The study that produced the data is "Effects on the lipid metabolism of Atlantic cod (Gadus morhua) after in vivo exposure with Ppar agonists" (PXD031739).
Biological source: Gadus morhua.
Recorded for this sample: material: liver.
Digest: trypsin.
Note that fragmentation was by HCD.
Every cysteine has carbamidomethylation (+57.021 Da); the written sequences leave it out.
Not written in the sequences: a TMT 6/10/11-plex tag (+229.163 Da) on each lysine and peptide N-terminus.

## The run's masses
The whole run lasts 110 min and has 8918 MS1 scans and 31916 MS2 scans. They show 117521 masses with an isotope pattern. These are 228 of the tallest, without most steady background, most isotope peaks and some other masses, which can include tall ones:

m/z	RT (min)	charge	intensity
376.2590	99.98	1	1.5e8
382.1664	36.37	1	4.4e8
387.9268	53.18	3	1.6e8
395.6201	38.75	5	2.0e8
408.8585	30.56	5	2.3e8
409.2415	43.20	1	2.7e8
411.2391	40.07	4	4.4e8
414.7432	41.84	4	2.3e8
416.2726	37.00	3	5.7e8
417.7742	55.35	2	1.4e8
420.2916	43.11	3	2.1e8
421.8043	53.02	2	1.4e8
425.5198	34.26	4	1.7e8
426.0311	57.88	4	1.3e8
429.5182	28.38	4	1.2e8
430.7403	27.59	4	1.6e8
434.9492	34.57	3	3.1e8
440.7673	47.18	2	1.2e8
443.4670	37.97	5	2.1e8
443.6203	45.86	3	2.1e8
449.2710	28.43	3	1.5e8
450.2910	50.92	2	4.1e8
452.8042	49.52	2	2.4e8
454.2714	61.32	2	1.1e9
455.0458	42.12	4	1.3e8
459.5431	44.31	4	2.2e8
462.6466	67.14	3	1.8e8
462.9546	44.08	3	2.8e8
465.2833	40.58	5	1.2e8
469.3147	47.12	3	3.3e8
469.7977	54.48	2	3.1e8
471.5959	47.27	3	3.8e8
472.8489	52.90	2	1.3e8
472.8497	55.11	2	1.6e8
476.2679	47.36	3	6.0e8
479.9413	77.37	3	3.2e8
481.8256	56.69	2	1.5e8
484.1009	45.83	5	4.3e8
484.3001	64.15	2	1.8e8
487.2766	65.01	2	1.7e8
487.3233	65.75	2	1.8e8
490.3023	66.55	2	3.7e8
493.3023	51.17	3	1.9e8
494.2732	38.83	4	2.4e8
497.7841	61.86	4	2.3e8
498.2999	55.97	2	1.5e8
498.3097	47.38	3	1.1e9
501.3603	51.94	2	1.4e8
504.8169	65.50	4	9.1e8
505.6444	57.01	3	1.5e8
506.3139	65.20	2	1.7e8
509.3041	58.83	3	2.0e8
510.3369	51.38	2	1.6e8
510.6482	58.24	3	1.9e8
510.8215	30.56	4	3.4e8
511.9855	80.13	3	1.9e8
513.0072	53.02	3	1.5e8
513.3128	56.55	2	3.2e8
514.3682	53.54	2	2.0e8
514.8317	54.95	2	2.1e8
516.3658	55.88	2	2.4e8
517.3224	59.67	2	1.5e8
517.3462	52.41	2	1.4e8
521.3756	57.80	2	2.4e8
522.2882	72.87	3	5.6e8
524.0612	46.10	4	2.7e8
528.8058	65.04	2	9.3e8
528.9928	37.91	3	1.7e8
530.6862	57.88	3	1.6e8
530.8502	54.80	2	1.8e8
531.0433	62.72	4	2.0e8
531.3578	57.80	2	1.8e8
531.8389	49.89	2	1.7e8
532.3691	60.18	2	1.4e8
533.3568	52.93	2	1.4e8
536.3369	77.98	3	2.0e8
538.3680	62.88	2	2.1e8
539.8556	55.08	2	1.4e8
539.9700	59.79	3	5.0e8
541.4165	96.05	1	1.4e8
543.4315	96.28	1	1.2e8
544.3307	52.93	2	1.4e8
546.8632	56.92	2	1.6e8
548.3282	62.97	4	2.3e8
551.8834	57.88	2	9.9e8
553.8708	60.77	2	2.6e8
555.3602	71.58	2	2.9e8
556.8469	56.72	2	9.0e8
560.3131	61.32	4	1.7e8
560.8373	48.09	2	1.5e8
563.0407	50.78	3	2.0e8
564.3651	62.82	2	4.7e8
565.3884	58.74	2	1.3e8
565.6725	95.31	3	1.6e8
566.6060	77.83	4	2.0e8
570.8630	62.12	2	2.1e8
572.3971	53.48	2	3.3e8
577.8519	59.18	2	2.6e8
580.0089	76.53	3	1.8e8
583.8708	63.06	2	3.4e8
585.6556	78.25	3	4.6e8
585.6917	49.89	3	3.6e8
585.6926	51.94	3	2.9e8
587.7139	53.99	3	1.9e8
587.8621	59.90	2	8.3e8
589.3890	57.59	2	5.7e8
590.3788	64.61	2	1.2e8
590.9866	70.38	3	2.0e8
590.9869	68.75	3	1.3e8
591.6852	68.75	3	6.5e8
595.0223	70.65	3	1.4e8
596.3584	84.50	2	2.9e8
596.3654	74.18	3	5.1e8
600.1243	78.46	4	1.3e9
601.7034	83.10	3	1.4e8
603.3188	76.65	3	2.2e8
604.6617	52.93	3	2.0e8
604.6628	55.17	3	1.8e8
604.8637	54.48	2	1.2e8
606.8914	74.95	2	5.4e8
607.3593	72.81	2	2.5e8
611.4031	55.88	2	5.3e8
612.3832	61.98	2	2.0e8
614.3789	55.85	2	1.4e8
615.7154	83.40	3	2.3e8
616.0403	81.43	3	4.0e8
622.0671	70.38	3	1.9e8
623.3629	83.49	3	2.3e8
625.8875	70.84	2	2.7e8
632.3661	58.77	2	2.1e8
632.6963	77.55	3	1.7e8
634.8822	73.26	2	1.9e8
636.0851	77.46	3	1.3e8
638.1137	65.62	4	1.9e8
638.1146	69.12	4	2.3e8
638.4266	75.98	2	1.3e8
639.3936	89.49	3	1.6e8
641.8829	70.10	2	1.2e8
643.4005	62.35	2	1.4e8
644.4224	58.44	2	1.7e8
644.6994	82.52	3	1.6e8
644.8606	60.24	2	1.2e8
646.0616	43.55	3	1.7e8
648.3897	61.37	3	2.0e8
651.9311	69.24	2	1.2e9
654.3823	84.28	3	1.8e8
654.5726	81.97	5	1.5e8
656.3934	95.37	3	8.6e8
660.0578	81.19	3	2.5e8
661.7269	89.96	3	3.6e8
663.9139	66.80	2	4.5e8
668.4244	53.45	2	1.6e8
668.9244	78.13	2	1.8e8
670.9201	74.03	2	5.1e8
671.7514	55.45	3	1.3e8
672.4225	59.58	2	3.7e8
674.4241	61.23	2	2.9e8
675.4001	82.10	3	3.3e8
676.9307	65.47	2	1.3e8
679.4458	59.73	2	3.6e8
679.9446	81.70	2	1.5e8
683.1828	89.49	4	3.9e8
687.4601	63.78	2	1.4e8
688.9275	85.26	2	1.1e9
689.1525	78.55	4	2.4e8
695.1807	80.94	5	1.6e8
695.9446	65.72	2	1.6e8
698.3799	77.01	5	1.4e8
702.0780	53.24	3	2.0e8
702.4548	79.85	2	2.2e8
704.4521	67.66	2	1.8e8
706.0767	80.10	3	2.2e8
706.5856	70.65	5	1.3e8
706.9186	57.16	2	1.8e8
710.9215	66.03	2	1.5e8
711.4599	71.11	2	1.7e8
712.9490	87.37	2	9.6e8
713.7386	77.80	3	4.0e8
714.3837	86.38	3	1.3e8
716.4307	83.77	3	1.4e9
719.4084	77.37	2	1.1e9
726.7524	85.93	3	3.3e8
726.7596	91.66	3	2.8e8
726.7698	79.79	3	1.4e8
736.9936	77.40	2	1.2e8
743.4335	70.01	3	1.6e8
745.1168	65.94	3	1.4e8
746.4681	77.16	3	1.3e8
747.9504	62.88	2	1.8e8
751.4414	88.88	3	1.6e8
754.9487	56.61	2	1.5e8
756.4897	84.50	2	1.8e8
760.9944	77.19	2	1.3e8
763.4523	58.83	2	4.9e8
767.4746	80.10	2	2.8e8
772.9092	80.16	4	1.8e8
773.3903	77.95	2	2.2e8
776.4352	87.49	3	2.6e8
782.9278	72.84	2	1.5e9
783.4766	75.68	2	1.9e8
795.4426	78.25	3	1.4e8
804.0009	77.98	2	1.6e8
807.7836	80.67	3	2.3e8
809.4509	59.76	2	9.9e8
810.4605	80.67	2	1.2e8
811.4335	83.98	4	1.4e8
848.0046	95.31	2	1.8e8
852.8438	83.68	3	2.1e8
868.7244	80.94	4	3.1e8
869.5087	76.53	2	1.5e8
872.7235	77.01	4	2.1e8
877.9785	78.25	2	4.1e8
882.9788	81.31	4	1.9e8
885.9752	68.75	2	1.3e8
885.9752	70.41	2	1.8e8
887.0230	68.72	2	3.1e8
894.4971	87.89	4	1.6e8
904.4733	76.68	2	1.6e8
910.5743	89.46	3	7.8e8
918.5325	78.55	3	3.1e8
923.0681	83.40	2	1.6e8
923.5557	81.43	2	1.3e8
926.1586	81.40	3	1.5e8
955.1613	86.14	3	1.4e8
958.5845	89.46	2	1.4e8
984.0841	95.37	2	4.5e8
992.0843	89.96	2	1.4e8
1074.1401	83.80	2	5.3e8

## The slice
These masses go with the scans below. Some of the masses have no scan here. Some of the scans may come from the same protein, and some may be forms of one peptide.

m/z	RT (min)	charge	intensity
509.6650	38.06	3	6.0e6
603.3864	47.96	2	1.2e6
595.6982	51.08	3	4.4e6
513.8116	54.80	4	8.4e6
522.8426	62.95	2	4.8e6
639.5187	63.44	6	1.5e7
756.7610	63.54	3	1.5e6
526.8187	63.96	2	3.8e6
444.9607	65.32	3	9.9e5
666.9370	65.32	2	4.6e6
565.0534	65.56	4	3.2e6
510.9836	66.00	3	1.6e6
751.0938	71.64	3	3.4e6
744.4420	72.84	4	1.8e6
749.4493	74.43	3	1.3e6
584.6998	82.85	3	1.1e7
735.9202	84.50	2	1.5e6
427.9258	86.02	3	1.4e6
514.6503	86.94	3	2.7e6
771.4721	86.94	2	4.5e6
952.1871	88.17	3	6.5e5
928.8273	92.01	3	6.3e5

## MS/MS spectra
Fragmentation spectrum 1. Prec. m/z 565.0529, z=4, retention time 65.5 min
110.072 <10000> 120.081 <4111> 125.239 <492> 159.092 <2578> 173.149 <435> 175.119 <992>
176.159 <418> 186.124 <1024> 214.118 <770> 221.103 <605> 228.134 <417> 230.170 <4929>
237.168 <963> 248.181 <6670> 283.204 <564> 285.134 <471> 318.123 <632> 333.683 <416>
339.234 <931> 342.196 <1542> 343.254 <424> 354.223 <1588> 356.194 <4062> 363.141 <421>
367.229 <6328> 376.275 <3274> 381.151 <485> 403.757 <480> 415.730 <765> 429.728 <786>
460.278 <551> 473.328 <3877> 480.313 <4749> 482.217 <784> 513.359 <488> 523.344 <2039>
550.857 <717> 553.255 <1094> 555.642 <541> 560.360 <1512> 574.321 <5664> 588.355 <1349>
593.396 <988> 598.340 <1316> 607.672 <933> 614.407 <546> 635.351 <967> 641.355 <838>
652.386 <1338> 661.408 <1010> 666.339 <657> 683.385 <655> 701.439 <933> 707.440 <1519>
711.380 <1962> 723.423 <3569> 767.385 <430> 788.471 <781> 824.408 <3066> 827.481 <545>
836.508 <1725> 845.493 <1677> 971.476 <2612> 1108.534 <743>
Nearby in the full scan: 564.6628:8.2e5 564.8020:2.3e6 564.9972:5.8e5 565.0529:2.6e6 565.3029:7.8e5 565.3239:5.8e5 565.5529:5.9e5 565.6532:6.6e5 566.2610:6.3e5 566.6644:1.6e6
Best candidate: HLLNVVNEHFGTLAFCR as its M+1 isotope
Conf.: highly likely, 95%
From: Methionine aminopeptidase 2 (METAP2, A0A8C5ACQ2)
Labelled peaks: 110.07: H immonium, 367.23: b1, 230.17: cleaved tag, 480.31: b2, 120.08: F immonium, 824.41: y7, 971.48: y8, 354.22: b4^2, 707.44: b4, 553.26: y4, 175.12: y1, 593.40: b3, 339.23: a1, 641.36: b15^3, 482.22: y3, 1108.53: y9, 666.34: y5, 318.12: y2-NH3, 381.15: internal NEH, 403.76: b5^2, 767.39: y6, 363.14: internal NEH-H2O

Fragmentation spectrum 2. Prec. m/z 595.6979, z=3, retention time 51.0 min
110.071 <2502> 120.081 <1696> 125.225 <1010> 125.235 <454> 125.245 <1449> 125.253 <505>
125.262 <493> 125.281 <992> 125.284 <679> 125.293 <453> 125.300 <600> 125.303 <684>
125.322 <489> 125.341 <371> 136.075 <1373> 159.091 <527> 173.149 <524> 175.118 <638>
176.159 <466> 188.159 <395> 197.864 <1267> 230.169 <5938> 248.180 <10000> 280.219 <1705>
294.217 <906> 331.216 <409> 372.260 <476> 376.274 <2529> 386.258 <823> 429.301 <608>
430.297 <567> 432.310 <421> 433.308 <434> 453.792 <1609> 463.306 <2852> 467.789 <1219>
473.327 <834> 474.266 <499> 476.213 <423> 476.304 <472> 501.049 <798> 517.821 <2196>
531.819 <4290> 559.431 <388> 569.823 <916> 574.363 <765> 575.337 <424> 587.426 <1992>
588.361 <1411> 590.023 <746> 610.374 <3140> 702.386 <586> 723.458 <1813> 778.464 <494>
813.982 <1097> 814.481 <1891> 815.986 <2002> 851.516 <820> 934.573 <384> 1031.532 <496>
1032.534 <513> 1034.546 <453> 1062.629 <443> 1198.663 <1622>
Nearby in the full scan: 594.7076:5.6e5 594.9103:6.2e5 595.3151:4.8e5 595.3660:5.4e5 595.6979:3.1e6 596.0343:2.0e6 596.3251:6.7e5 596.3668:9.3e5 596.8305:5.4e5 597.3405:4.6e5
Best candidate: KPSYQLFSK
Conf.: highly likely, 90%
From: CD97 antigen-like (LOC115539903, A0A8C5CTC7)
Labelled peaks: 230.17: cleaved tag, 531.82: b5^2, 610.37: y3, 463.31: y2, 376.27: y1, 587.43: b1, 723.46: y4, 120.08: F immonium, 1198.66: y8, 588.36: b6^2, 136.08: Y immonium, 467.79: b4^2, 294.22: b1^2, 386.26: b3^2, 851.52: y5, 590.02: precursor-NH3^3, 1062.63: b5, 476.21: internal PSYQ, 559.43: a1, 934.57: b4

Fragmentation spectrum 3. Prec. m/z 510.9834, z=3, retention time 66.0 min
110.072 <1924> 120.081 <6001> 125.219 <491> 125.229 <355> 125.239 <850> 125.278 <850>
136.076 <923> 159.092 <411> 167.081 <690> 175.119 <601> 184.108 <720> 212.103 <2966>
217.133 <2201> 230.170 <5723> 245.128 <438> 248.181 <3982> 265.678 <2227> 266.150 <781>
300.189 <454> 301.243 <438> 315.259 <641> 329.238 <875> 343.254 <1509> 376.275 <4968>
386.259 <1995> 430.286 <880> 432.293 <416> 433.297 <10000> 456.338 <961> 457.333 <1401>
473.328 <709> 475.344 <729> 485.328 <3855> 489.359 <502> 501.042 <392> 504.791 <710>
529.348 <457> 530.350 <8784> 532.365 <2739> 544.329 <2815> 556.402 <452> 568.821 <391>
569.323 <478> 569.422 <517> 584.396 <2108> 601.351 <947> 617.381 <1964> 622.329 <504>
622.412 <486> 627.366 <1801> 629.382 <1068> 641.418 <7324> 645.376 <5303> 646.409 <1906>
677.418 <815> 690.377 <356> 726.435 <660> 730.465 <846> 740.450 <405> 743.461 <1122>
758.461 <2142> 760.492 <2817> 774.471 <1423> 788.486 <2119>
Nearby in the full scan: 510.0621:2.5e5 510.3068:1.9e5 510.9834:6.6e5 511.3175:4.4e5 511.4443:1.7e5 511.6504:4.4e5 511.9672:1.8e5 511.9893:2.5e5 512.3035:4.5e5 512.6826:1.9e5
Best candidate: VGVVGFPNVGK
Conf.: almost certain, 99%
From: G protein nucleolar 3 like (A0A8C5ART2)
Labelled peaks: 433.30: y2, 641.42: b5, 120.08: F immonium, 230.17: cleaved tag, 376.28: y1, 485.33: b3, 212.10: internal PN, 760.49: a6, 532.37: y3, 217.13: internal FP-CO, 788.49: b6, 584.40: b4, 386.26: b2, 646.41: y4, 457.33: a3, 743.46: y5, 629.38: y4-NH3, 329.24: b1, 184.11: internal PN-CO, 726.44: y5-NH3, 556.40: a4, 301.24: a1, 245.13: internal FP

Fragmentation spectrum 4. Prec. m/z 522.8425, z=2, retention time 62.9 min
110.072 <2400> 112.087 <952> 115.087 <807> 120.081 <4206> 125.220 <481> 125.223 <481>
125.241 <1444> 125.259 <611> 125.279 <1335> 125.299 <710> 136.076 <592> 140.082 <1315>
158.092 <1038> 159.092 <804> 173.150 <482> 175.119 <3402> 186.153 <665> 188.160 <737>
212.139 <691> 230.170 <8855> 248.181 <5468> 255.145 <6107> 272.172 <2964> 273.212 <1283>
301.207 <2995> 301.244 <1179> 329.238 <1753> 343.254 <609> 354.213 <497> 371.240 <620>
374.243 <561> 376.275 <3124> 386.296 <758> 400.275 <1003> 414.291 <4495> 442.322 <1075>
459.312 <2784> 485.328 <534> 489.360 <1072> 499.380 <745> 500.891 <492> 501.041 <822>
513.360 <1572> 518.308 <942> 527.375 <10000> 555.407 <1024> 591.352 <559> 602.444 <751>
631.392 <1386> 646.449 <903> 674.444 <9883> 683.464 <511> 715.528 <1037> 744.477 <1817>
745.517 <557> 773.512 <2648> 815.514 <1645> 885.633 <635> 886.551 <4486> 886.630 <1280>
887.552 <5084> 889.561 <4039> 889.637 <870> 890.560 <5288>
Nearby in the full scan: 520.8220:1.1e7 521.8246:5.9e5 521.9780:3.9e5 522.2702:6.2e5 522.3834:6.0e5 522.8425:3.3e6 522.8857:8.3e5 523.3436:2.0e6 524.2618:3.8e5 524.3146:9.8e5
Best candidate: ALIFVPR
Conf.: highly likely, 95%
Other contenders: AILFVPR [less likely, 5%]
From: a variant or close relative of Heat shock protein 90, alpha (cytosolic), class B member 1 (HSP90AB1, A0A8C5BMH5)
Labelled peaks (first sequence): 527.38: b3, 674.44: b4, 230.17: cleaved tag, 255.15: y2-NH3, 414.29: b2, 120.08: F immonium, 175.12: y1, 301.21: b1, 272.17: y2, 773.51: b5, 744.48: y6, 631.39: y5, 273.21: a1, 158.09: y1-NH3, 112.09: R-NH3 immonium, 518.31: y4, 646.45: a4, 386.30: a2, 499.38: a3, 371.24: y3, 374.24: internal LIF, 745.52: a5, 354.21: y3-NH3

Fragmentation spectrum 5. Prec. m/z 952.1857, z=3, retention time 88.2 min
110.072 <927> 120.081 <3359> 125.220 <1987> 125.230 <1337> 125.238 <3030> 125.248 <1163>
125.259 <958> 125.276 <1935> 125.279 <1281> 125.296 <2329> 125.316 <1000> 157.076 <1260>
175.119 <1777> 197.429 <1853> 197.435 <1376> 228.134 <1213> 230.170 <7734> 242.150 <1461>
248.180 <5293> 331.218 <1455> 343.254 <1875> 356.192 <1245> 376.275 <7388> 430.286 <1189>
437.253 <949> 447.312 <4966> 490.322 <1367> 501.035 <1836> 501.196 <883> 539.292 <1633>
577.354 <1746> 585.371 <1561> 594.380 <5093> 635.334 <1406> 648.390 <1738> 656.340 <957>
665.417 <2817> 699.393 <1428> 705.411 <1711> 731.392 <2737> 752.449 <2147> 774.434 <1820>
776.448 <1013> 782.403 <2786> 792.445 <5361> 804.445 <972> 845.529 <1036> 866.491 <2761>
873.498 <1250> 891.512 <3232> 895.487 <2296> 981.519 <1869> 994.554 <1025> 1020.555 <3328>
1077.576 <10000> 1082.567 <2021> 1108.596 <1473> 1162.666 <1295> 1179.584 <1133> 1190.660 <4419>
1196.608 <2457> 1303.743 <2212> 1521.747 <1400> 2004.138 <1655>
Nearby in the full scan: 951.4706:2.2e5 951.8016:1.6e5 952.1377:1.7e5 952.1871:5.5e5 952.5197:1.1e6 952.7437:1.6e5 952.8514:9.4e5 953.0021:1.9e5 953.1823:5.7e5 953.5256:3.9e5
Best candidate: LFSAGSVEGILQNLNTDNSAFAK
Conf.: almost certain, 99%
From: 3-hydroxyisobutyryl-CoA hydrolase (HIBCH, A0A8C5FIX2)
Labelled peaks: 1077.58: b9, 230.17: cleaved tag, 376.28: y1, 792.45: b6, 594.38: y3, 447.31: y2, 1190.66: b10, 120.08: F immonium, 1020.56: b8, 891.51: b7, 665.42: y4, 866.49: y6, 1196.61: y9, 1303.74: b11, 752.45: y5, 1082.57: y8, 343.25: b1, 981.52: y7, 774.43: b6-H2O, 577.35: b3, 648.39: b4, 705.41: b5, 242.15: internal LQ, 490.32: b2, 1162.67: a10, 873.50: b7-H2O, 356.19: internal LQN, 228.13: internal NL, 430.29: y2-NH3, 1179.58: y9-NH3

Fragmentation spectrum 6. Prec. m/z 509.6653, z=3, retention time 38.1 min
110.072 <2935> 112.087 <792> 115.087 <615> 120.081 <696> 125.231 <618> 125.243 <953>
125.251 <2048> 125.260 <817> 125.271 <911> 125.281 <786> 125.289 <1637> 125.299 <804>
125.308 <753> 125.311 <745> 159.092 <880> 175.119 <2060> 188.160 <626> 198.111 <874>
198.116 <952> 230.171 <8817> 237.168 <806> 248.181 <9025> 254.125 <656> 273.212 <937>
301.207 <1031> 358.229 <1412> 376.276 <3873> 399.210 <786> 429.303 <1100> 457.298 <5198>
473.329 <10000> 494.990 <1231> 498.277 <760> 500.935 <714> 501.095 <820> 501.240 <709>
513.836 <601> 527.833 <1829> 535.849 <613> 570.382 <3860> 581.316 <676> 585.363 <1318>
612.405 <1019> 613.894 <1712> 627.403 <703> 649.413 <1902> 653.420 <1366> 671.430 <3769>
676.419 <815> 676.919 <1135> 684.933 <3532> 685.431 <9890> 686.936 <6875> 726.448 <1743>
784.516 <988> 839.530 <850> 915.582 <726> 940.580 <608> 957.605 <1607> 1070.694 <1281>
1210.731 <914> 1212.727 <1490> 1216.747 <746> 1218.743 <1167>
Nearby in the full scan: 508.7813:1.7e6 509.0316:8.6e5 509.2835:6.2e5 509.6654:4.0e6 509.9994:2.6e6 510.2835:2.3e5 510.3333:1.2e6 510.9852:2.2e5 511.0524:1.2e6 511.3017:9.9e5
Best candidate: AGVITLNRPK
Conf.: almost certain, 99%
From: 3-hydroxyisobutyryl-CoA hydrolase (HIBCH, A0A8C5FIX2)
Labelled peaks: 473.33: y2, 230.17: cleaved tag, 457.30: b3, 376.28: y1, 570.38: b4, 671.43: b5, 527.83: b8^2, 726.45: y4-NH3, 613.89: y9^2, 957.61: y6, 358.23: b2, 653.42: b5-H2O, 1070.69: y7, 429.30: a3, 301.21: b1, 612.41: y3-NH3, 784.52: b6, 273.21: a1, 839.53: y5-NH3, 237.17: y2^2, 112.09: R-NH3 immonium, 535.85: y7^2, 940.58: y6-NH3

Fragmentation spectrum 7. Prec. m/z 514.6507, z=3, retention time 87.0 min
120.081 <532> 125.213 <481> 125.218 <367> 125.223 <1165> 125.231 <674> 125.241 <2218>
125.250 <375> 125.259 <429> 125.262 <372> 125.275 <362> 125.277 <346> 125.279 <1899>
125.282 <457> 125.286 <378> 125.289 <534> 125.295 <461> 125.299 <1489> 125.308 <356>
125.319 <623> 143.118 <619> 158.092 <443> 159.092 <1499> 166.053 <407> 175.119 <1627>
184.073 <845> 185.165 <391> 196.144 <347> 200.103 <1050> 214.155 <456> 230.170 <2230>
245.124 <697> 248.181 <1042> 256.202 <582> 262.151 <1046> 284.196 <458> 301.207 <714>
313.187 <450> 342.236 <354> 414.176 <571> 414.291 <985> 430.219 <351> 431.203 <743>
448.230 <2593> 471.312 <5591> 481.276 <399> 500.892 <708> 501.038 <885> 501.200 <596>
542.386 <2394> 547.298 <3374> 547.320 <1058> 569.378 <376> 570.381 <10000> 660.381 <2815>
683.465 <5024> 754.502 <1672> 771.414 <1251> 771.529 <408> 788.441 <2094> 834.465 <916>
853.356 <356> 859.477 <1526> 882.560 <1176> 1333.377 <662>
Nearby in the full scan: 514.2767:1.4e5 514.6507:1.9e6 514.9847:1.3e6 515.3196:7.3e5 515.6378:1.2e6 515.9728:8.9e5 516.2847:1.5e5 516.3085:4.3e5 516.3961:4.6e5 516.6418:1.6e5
Best candidate: ALGVLAQLVWSR
Conf.: almost certain, 99%
From: Citrate synthase (cs, A0A8C5FBH5)
Labelled peaks: 570.38: b4, 471.31: b3, 683.47: b5, 547.30: y4, 660.38: y5, 448.23: y3, 542.39: a4, 230.17: cleaved tag, 788.44: y6, 754.50: b6, 175.12: y1, 859.48: y7, 159.09: W immonium, 771.41: y6-NH3, 882.56: b7, 200.10: internal AQ, 262.15: y2, 414.29: b2, 431.20: y3-NH3, 301.21: b1, 245.12: y2-NH3, 284.20: internal VLA, 313.19: internal LAQ, 158.09: y1-NH3, 430.22: y3-H2O

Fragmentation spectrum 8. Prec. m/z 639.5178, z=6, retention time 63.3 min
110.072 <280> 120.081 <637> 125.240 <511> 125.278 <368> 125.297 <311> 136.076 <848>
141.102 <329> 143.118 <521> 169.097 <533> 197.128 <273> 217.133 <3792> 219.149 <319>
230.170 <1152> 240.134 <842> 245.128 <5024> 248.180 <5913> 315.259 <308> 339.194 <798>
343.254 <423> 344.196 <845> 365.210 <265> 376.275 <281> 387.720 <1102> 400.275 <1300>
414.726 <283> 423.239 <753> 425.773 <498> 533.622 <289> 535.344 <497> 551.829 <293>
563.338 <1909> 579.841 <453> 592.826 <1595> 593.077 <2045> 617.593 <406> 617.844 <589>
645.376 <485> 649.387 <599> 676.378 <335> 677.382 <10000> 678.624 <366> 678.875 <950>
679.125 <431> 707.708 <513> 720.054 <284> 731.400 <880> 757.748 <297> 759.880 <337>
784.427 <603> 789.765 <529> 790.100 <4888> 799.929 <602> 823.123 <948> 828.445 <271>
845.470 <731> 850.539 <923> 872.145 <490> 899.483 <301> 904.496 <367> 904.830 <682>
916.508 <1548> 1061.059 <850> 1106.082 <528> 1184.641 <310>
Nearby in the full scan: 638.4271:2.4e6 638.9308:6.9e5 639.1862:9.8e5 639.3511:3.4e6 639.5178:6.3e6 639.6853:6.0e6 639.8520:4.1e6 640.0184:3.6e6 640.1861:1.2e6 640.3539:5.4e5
Best candidate: unassigned

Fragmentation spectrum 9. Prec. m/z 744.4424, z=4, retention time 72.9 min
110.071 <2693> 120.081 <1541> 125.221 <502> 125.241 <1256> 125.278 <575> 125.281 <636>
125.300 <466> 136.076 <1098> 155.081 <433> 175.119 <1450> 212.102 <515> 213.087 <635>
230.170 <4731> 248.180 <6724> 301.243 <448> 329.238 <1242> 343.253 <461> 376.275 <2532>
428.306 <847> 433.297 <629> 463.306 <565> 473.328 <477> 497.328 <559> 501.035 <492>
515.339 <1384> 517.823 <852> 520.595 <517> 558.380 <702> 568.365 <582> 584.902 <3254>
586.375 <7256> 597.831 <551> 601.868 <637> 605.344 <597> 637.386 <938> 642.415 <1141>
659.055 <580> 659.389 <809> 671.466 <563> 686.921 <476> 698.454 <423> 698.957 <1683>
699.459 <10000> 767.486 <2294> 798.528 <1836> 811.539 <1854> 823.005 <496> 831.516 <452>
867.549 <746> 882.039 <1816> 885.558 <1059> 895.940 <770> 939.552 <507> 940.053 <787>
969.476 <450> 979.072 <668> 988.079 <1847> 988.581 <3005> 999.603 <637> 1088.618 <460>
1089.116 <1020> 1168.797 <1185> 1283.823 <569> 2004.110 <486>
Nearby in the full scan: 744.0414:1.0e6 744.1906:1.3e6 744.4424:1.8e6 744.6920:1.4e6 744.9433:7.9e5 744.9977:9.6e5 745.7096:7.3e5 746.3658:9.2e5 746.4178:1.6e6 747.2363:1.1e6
Best candidate: VVSALVSNPDTQHLDKPVILTLR as its M+1 isotope
Conf.: almost certain, 99%
From: CD97 antigen-like (LOC115539903, A0A8C5CTC7)
Labelled peaks: 699.46: b5, 586.38: b4, 230.17: cleaved tag, 584.90: y8^2, 988.58: y15^2 isotope, 110.07: H immonium, 767.49: y11^2, 811.54: y7, 988.08: y15^2, 798.53: b6, 882.04: y13^2, 698.96: y10^2, 175.12: y1, 515.34: b3, 329.24: b1, 1168.80: y8, 642.42: y9^2, 885.56: b7, 1089.12: y17^2 isotope, 428.31: b2, 659.39: y15^3 isotope, 940.05: y14^2 isotope, 867.55: b7-H2O, 558.38: a4, 979.07: y15-H2O^2, 999.60: b8, 213.09: internal PD, 568.37: b4-H2O, 659.06: y15^3, 1283.82: y9, 671.47: a5, 497.33: b3-H2O, 212.10: internal NP, 939.55: y14^2, 823.01: y12-NH3^2, 1088.62: y17^2, 831.52: y12^2, 301.24: a1

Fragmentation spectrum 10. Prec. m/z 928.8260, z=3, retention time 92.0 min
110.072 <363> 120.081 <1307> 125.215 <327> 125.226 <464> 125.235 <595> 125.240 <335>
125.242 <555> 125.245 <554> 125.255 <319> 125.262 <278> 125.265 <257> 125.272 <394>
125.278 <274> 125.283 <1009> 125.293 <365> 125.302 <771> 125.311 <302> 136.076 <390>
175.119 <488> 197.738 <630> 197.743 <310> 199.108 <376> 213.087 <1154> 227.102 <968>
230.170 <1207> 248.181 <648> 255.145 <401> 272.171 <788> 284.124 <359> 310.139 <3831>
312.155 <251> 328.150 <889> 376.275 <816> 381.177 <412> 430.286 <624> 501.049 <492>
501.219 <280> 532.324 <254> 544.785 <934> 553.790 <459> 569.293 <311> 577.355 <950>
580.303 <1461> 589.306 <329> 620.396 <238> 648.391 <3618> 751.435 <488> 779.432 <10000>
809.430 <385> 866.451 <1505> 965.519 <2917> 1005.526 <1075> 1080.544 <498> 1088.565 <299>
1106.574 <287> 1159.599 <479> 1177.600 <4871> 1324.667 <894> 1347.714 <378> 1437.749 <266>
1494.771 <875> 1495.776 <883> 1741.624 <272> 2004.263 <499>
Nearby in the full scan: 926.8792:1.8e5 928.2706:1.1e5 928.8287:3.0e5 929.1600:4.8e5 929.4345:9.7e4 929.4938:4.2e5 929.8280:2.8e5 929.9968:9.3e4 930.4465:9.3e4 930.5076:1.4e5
Best candidate: TVFAMPETAIGLFPDVGGGYFLPR
Conf.: almost certain, 99%
From: 3-hydroxyisobutyryl-CoA hydrolase (HIBCH, A0A8C5FIX2)
Labelled peaks: 779.43: b5, 310.14: internal PET-H2O, 648.39: b4, 965.52: y9, 866.45: y8, 580.30: y11-H2O^2, 120.08: F immonium, 230.17: cleaved tag, 213.09: internal PD, 1005.53: b7, 227.10: internal PE, 577.36: b3, 1324.67: y12, 328.15: internal PET, 1495.78: y14 isotope, 1494.77: y14, 272.17: y2, 430.29: b2, 1080.54: y10, 751.44: a5, 175.12: y1, 1159.60: b9-H2O, 255.15: y2-NH3, 136.08: Y immonium, 809.43: y7, 1347.71: b11, 199.11: internal PE-CO, 589.31: y11^2, 569.29: internal PETAIG, 1088.57: b8-H2O, 1106.57: b8, 1437.75: y13, 532.32: y4, 312.16: internal PDV, 620.40: a4

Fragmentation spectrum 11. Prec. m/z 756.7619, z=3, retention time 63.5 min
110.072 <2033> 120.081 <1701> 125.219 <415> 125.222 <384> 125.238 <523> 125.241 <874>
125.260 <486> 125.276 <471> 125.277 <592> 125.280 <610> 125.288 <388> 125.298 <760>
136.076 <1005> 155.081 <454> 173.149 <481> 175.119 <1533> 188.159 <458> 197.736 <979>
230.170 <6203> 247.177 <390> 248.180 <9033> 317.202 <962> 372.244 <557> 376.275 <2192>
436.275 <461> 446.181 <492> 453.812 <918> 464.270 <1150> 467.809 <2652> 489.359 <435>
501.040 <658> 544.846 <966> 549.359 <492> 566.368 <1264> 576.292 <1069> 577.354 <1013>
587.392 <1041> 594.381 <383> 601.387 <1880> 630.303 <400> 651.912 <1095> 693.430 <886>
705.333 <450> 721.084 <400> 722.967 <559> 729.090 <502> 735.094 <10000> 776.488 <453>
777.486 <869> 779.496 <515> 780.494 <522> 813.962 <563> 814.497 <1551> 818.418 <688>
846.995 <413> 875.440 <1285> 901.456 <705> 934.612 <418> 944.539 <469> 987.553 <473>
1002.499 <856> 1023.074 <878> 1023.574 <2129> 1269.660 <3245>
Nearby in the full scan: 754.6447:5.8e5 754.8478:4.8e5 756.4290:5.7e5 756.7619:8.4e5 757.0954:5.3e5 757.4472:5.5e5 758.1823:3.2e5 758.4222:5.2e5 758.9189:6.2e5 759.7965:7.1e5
Best candidate: SFIKPGLTM(ox)IEICQR as its M+1 isotope
Conf.: almost certain, 99%
From: Methionine aminopeptidase 2 (METAP2, A0A8C5ACQ2)
Labelled peaks: 735.09: precursor-CH4SO^3, 230.17: cleaved tag, 1269.66: y11-CH4SO, 467.81: b4^2, 601.39: b7^2, 120.08: F immonium, 175.12: y1, 464.27: b2, 651.91: b8^2, 576.29: y4, 577.35: b3, 544.85: b6^2, 317.20: b1, 1002.50: y8-CH4SO, 901.46: y7-CH4SO, 818.42: y6, 446.18: y3-NH3, 549.36: a3, 436.28: a2, 705.33: y5, 934.61: b4

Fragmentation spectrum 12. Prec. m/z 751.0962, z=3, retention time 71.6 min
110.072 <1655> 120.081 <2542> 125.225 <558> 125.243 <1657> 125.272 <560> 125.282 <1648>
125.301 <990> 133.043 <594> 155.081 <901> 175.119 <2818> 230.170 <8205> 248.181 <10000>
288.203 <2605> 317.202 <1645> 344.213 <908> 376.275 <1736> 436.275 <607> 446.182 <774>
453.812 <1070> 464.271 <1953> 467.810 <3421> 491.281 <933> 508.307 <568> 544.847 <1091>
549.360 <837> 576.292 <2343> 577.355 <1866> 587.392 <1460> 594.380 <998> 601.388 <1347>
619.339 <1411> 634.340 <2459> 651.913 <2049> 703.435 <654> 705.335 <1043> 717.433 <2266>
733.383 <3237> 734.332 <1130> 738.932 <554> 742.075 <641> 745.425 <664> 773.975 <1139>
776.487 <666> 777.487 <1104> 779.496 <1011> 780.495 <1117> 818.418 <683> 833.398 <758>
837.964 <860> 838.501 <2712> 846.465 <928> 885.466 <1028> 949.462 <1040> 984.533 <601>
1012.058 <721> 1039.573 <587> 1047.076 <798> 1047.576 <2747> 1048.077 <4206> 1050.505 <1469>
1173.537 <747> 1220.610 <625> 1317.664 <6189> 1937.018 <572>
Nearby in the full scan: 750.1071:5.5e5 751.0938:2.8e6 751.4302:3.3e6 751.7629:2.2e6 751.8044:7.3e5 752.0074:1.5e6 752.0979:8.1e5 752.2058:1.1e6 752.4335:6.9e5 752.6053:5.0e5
Best candidate: SFIKPGLTMIEICQR
Conf.: almost certain, 99%
From: Methionine aminopeptidase 2 (METAP2, A0A8C5ACQ2)
Labelled peaks: 230.17: cleaved tag, 1317.66: y11, 467.81: b4^2, 175.12: y1, 838.50: b11^2, 120.08: F immonium, 576.29: y4, 717.43: b9^2, 651.91: b8^2, 464.27: b2, 577.36: b3, 317.20: b1, 1050.51: y8, 601.39: b7^2, 773.98: b10^2, 544.85: b6^2, 705.34: y5, 949.46: y7, 837.96: y12^2, 549.36: a3, 446.18: y3-NH3, 818.42: y6, 745.43: precursor-NH3^3, 1220.61: y10, 436.28: a2, 133.04: C(cam) immonium

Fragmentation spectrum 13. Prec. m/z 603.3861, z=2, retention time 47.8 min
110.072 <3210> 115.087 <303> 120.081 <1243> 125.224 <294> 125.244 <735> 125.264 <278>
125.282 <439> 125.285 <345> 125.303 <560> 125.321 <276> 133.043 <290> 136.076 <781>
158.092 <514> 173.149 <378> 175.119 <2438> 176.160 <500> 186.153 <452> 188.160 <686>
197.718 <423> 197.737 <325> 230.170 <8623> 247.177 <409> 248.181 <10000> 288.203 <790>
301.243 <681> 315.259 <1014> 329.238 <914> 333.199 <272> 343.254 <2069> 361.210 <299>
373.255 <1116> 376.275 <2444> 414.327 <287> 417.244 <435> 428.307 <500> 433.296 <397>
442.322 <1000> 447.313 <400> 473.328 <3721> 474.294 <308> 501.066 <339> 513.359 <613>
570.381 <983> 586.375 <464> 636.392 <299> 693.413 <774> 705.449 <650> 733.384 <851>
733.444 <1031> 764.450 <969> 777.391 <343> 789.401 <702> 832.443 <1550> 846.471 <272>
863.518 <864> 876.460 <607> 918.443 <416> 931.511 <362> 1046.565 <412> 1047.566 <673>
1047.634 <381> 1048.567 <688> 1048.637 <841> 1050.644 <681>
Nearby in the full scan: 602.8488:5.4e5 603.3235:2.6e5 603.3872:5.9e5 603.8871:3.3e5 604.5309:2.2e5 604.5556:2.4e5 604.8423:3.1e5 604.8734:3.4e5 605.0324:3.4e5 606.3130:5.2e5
Best candidate: VLSGMIK
Conf.: about even, 50%
From: Nucleolar complex protein 3 homolog (noc3l, A0A8C5CAI6), if the peptide is right
Labelled peaks: 230.17: cleaved tag, 376.28: y1, 442.32: b2, 764.45: y5, 329.24: b1, 301.24: a1, 586.38: b4, 414.33: a2

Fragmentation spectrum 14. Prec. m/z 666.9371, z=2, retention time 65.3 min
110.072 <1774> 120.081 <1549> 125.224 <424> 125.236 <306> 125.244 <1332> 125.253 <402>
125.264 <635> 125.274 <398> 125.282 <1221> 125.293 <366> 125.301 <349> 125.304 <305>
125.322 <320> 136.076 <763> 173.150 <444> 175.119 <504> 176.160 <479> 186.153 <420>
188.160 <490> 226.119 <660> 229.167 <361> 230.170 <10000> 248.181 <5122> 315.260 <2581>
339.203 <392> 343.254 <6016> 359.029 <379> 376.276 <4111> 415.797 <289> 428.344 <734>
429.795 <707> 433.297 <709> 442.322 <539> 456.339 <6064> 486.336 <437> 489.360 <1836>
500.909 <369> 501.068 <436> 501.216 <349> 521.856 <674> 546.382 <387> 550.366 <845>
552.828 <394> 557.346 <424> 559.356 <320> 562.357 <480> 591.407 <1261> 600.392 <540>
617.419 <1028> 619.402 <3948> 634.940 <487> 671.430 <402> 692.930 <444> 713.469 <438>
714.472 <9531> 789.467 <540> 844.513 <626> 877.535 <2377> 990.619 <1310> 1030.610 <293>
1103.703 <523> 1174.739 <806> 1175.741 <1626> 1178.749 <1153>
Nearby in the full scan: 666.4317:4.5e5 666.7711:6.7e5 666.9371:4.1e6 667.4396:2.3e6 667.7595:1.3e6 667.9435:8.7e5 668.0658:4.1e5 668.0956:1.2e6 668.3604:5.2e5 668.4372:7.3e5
Best candidate: LLYPQLK
Conf.: almost certain, 99%
From: 3-hydroxyisobutyryl-CoA hydrolase (HIBCH, A0A8C5FIX2)
Labelled peaks: 230.17: cleaved tag, 714.47: y4, 456.34: b2, 343.25: b1, 376.28: y1, 619.40: b3, 315.26: a1, 877.54: y5, 489.36: y2, 990.62: y6, 591.41: a3, 617.42: y3, 136.08: Y immonium, 428.34: a2, 226.12: internal PQ, 844.51: b5, 600.39: y3-NH3, 339.20: internal PQL

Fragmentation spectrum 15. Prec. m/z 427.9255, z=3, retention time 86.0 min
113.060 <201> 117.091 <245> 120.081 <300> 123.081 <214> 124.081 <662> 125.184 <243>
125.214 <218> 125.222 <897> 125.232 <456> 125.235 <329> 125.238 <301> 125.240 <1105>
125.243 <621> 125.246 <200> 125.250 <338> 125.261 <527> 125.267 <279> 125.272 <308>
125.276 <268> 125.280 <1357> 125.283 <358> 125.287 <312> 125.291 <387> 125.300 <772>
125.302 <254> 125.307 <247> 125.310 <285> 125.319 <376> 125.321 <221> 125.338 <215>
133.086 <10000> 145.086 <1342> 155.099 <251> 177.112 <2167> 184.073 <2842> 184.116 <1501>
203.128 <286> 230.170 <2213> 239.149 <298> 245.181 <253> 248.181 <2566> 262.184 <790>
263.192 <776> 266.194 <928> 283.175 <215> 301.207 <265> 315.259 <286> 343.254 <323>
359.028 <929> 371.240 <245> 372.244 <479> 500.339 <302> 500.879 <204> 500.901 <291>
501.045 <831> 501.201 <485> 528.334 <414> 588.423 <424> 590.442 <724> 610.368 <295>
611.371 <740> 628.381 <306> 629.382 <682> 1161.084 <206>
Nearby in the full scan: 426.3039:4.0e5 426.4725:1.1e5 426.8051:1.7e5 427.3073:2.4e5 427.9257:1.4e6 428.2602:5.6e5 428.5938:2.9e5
Best candidate: no reliable match

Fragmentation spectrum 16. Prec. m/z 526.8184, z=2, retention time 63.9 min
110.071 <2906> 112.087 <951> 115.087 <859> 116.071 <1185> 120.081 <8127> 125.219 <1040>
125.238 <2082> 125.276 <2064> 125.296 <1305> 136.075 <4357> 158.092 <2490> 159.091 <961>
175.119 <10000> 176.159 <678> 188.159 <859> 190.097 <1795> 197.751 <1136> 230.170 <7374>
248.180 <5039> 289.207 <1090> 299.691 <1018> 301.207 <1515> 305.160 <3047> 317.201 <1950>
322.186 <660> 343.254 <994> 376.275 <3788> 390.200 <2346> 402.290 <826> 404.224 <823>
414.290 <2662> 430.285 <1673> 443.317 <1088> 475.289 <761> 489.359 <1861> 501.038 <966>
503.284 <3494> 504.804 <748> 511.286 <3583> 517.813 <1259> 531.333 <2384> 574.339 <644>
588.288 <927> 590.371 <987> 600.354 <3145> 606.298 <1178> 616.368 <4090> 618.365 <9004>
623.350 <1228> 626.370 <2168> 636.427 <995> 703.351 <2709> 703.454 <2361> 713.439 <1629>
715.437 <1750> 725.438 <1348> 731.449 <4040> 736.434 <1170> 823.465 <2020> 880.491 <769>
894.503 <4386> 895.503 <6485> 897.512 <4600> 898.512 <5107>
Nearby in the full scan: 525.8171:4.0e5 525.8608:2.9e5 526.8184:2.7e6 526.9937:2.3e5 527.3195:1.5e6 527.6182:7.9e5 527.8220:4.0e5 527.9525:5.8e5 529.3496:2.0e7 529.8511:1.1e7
Best candidate: SLTSLFR
Conf.: almost certain, 99%
From: Caspase-3 (casp3a, A0A8C4YX00)
Labelled peaks: 175.12: y1, 618.37: b4, 120.08: F immonium, 230.17: cleaved tag, 731.45: b5, 600.35: b4-H2O, 305.16: y2-NH3, 158.09: y1-NH3, 531.33: b3, 703.45: a5, 317.20: b1, 430.29: b2, 713.44: b5-H2O, 517.81: precursor-H2O^2, 623.35: y5, 736.43: y6, 289.21: a1, 590.37: a4, 112.09: R-NH3 immonium, 402.29: a2, 322.19: y2

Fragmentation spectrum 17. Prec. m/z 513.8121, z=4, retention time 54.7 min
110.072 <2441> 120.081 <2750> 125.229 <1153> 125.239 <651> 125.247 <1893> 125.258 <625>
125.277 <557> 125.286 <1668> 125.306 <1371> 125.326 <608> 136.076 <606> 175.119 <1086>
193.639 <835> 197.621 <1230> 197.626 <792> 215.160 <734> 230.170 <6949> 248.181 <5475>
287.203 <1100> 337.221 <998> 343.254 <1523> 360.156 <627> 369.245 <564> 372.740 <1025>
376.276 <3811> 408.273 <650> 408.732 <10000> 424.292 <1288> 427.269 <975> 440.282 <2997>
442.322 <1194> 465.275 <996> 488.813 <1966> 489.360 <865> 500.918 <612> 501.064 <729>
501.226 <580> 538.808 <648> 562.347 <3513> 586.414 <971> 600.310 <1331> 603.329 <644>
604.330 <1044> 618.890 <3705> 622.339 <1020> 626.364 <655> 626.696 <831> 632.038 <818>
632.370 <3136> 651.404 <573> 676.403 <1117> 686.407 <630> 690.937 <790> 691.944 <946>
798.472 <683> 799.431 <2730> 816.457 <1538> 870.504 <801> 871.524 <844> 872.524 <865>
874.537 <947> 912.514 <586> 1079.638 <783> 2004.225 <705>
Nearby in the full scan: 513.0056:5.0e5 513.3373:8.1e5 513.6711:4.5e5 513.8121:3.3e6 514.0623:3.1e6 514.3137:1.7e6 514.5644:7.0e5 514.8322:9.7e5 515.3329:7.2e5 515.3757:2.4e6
Best candidate: RAPFDLFENKK
Conf.: almost certain, 99%
From: Heat shock protein 90, alpha (cytosolic), class B member 1 (HSP90AB1, A0A8C5BMH5)
Labelled peaks: 408.73: b5^2, 230.17: cleaved tag, 376.28: y1, 618.89: y6^2, 562.35: y5^2, 440.28: b2-NH3, 120.08: F immonium, 799.43: b5-NH3, 488.81: y4^2, 816.46: b5, 424.29: y3^2, 676.40: y7^2, 465.28: b6^2, 193.64: b1^2, 538.81: b7^2, 603.33: b8^2, 360.16: internal PFD, 912.51: b6-NH3

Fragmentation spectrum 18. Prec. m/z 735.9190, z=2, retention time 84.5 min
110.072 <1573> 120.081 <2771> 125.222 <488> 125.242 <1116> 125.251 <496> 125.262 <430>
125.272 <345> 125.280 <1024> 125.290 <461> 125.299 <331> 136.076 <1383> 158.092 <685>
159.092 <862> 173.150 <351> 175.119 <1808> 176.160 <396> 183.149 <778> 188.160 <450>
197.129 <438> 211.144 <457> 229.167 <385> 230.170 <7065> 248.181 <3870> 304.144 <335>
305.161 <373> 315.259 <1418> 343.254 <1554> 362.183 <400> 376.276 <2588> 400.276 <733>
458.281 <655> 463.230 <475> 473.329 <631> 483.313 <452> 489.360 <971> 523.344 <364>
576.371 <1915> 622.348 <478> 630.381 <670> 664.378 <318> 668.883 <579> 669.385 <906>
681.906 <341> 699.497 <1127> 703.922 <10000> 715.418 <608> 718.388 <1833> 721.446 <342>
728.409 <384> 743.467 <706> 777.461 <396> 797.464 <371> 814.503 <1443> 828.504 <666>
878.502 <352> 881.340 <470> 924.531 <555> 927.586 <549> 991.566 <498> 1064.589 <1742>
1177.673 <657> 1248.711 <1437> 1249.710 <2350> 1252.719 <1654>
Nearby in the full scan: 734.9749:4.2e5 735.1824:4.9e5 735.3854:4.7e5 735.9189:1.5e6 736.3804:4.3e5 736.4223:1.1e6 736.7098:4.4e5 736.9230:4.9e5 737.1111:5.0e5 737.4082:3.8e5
Best candidate: LGM(ox)FLALTGFR
Conf.: almost certain, 98%
From: 3-hydroxyisobutyryl-CoA hydrolase (HIBCH, A0A8C5FIX2)
Labelled peaks: 703.92: precursor-CH4SO^2, 230.17: cleaved tag, 120.08: F immonium, 175.12: y1, 1064.59: y10-CH4SO, 343.25: b1, 814.50: b6-CH4SO, 315.26: a1, 400.28: b2, 743.47: b5-CH4SO, 158.09: y1-NH3, 630.38: b4-CH4SO, 924.53: y8, 927.59: b7-CH4SO, 463.23: y4-NH3, 483.31: b3-CH4SO, 362.18: y3-NH3, 777.46: y7, 305.16: y2-NH3, 878.50: b6, 664.38: y6

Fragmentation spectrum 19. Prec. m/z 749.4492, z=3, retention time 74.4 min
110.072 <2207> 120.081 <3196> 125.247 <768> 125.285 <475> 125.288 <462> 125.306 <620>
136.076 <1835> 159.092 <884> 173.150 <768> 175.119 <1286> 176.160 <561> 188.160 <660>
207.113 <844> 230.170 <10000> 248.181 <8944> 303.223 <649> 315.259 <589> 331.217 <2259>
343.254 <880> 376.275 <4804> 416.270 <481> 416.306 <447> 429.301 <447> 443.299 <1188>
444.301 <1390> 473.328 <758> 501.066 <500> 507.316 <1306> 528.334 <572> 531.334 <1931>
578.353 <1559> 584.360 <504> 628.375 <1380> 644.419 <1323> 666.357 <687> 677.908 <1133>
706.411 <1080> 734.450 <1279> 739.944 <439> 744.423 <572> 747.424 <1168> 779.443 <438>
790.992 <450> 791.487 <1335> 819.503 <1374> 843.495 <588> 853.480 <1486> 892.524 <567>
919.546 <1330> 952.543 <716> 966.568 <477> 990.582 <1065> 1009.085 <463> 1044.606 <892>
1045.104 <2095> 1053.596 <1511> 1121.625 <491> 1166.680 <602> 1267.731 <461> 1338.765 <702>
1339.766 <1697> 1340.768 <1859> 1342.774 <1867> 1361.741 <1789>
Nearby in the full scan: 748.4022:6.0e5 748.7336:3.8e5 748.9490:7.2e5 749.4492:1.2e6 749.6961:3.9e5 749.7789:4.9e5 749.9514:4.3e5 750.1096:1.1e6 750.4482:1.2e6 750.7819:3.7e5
Best candidate: LGGAKPGSEVLLGVFSTR
Conf.: almost certain, 99%
From: Plexin b1b (A0A8C4ZQA8)
Labelled peaks: 230.17: cleaved tag, 120.08: F immonium, 1361.74: y13, 628.38: b9^2, 819.50: b13^2, 175.12: y1, 734.45: b11^2, 443.30: b5^2, 677.91: b10^2, 343.25: b1, 952.54: y17^2, 666.36: y6, 315.26: a1, 528.33: b4, 892.52: y8, 790.99: b12^2, 429.30: a3, 779.44: y7

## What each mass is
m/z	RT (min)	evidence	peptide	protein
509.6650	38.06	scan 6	AGVITLNRPK	HIBCH
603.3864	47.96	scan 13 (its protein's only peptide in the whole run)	VLSGMIK (only a guess)	noc3l, if the peptide is right (rests on one peptide)
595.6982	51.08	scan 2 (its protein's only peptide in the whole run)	KPSYQLFSK	CD97 antigen-like (A0A8C5CTC7) (rests on one peptide)
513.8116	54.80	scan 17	RAPFDLFENKK	HSP90AB1
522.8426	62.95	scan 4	ALIFVPR	a variant or close relative of HSP90AB1
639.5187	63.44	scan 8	not assigned	-
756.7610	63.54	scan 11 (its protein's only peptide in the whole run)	SFIKPGLTM(ox)IEICQR as its M+1 isotope	METAP2 (rests on one peptide)
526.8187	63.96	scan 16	SLTSLFR	casp3a
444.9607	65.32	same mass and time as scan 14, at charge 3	LLYPQLK	HIBCH
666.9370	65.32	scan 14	LLYPQLK	HIBCH
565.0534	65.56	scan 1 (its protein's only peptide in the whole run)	HLLNVVNEHFGTLAFCR as its M+1 isotope	METAP2 (rests on one peptide)
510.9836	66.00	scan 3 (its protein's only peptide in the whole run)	VGVVGFPNVGK	G protein nucleolar 3 like (A0A8C5ART2) (rests on one peptide)
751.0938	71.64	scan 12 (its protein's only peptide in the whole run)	SFIKPGLTMIEICQR	METAP2 (rests on one peptide)
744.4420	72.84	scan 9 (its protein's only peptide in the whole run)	VVSALVSNPDTQHLDKPVILTLR as its M+1 isotope	CD97 antigen-like (A0A8C5CTC7) (rests on one peptide)
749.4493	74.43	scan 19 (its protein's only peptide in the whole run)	LGGAKPGSEVLLGVFSTR	Plexin b1b (A0A8C4ZQA8) (rests on one peptide)
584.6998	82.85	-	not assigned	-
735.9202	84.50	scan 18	LGM(ox)FLALTGFR	HIBCH
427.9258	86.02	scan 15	not assigned	-
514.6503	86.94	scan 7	ALGVLAQLVWSR	Citrate synthase (A0A8C5FBH5)
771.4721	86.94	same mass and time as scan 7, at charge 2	ALGVLAQLVWSR	Citrate synthase (A0A8C5FBH5)
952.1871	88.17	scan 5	LFSAGSVEGILQNLNTDNSAFAK	HIBCH
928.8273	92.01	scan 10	TVFAMPETAIGLFPDVGGGYFLPR	HIBCH

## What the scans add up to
- Scans 1, 11 and 12: 2 peptides of Methionine aminopeptidase 2 (METAP2, A0A8C5ACQ2). These scans cover residues 180-194 and 396-412 of its 473 residues.
- Scans 2 and 9: 2 peptides of CD97 antigen-like (LOC115539903, A0A8C5CTC7). These scans cover residues 499-530 of its 885 residues.
- Scans 4 and 17: 2 peptides of Heat shock protein 90, alpha (cytosolic), class B member 1 (HSP90AB1, A0A8C5BMH5) or of its close relatives.
- Scans 5, 6, 10, 14 and 18: 5 peptides of 3-hydroxyisobutyryl-CoA hydrolase (HIBCH, A0A8C5FIX2). These scans cover residues 49-58, 70-76, 166-189, 194-204 and 270-292 of its 385 residues.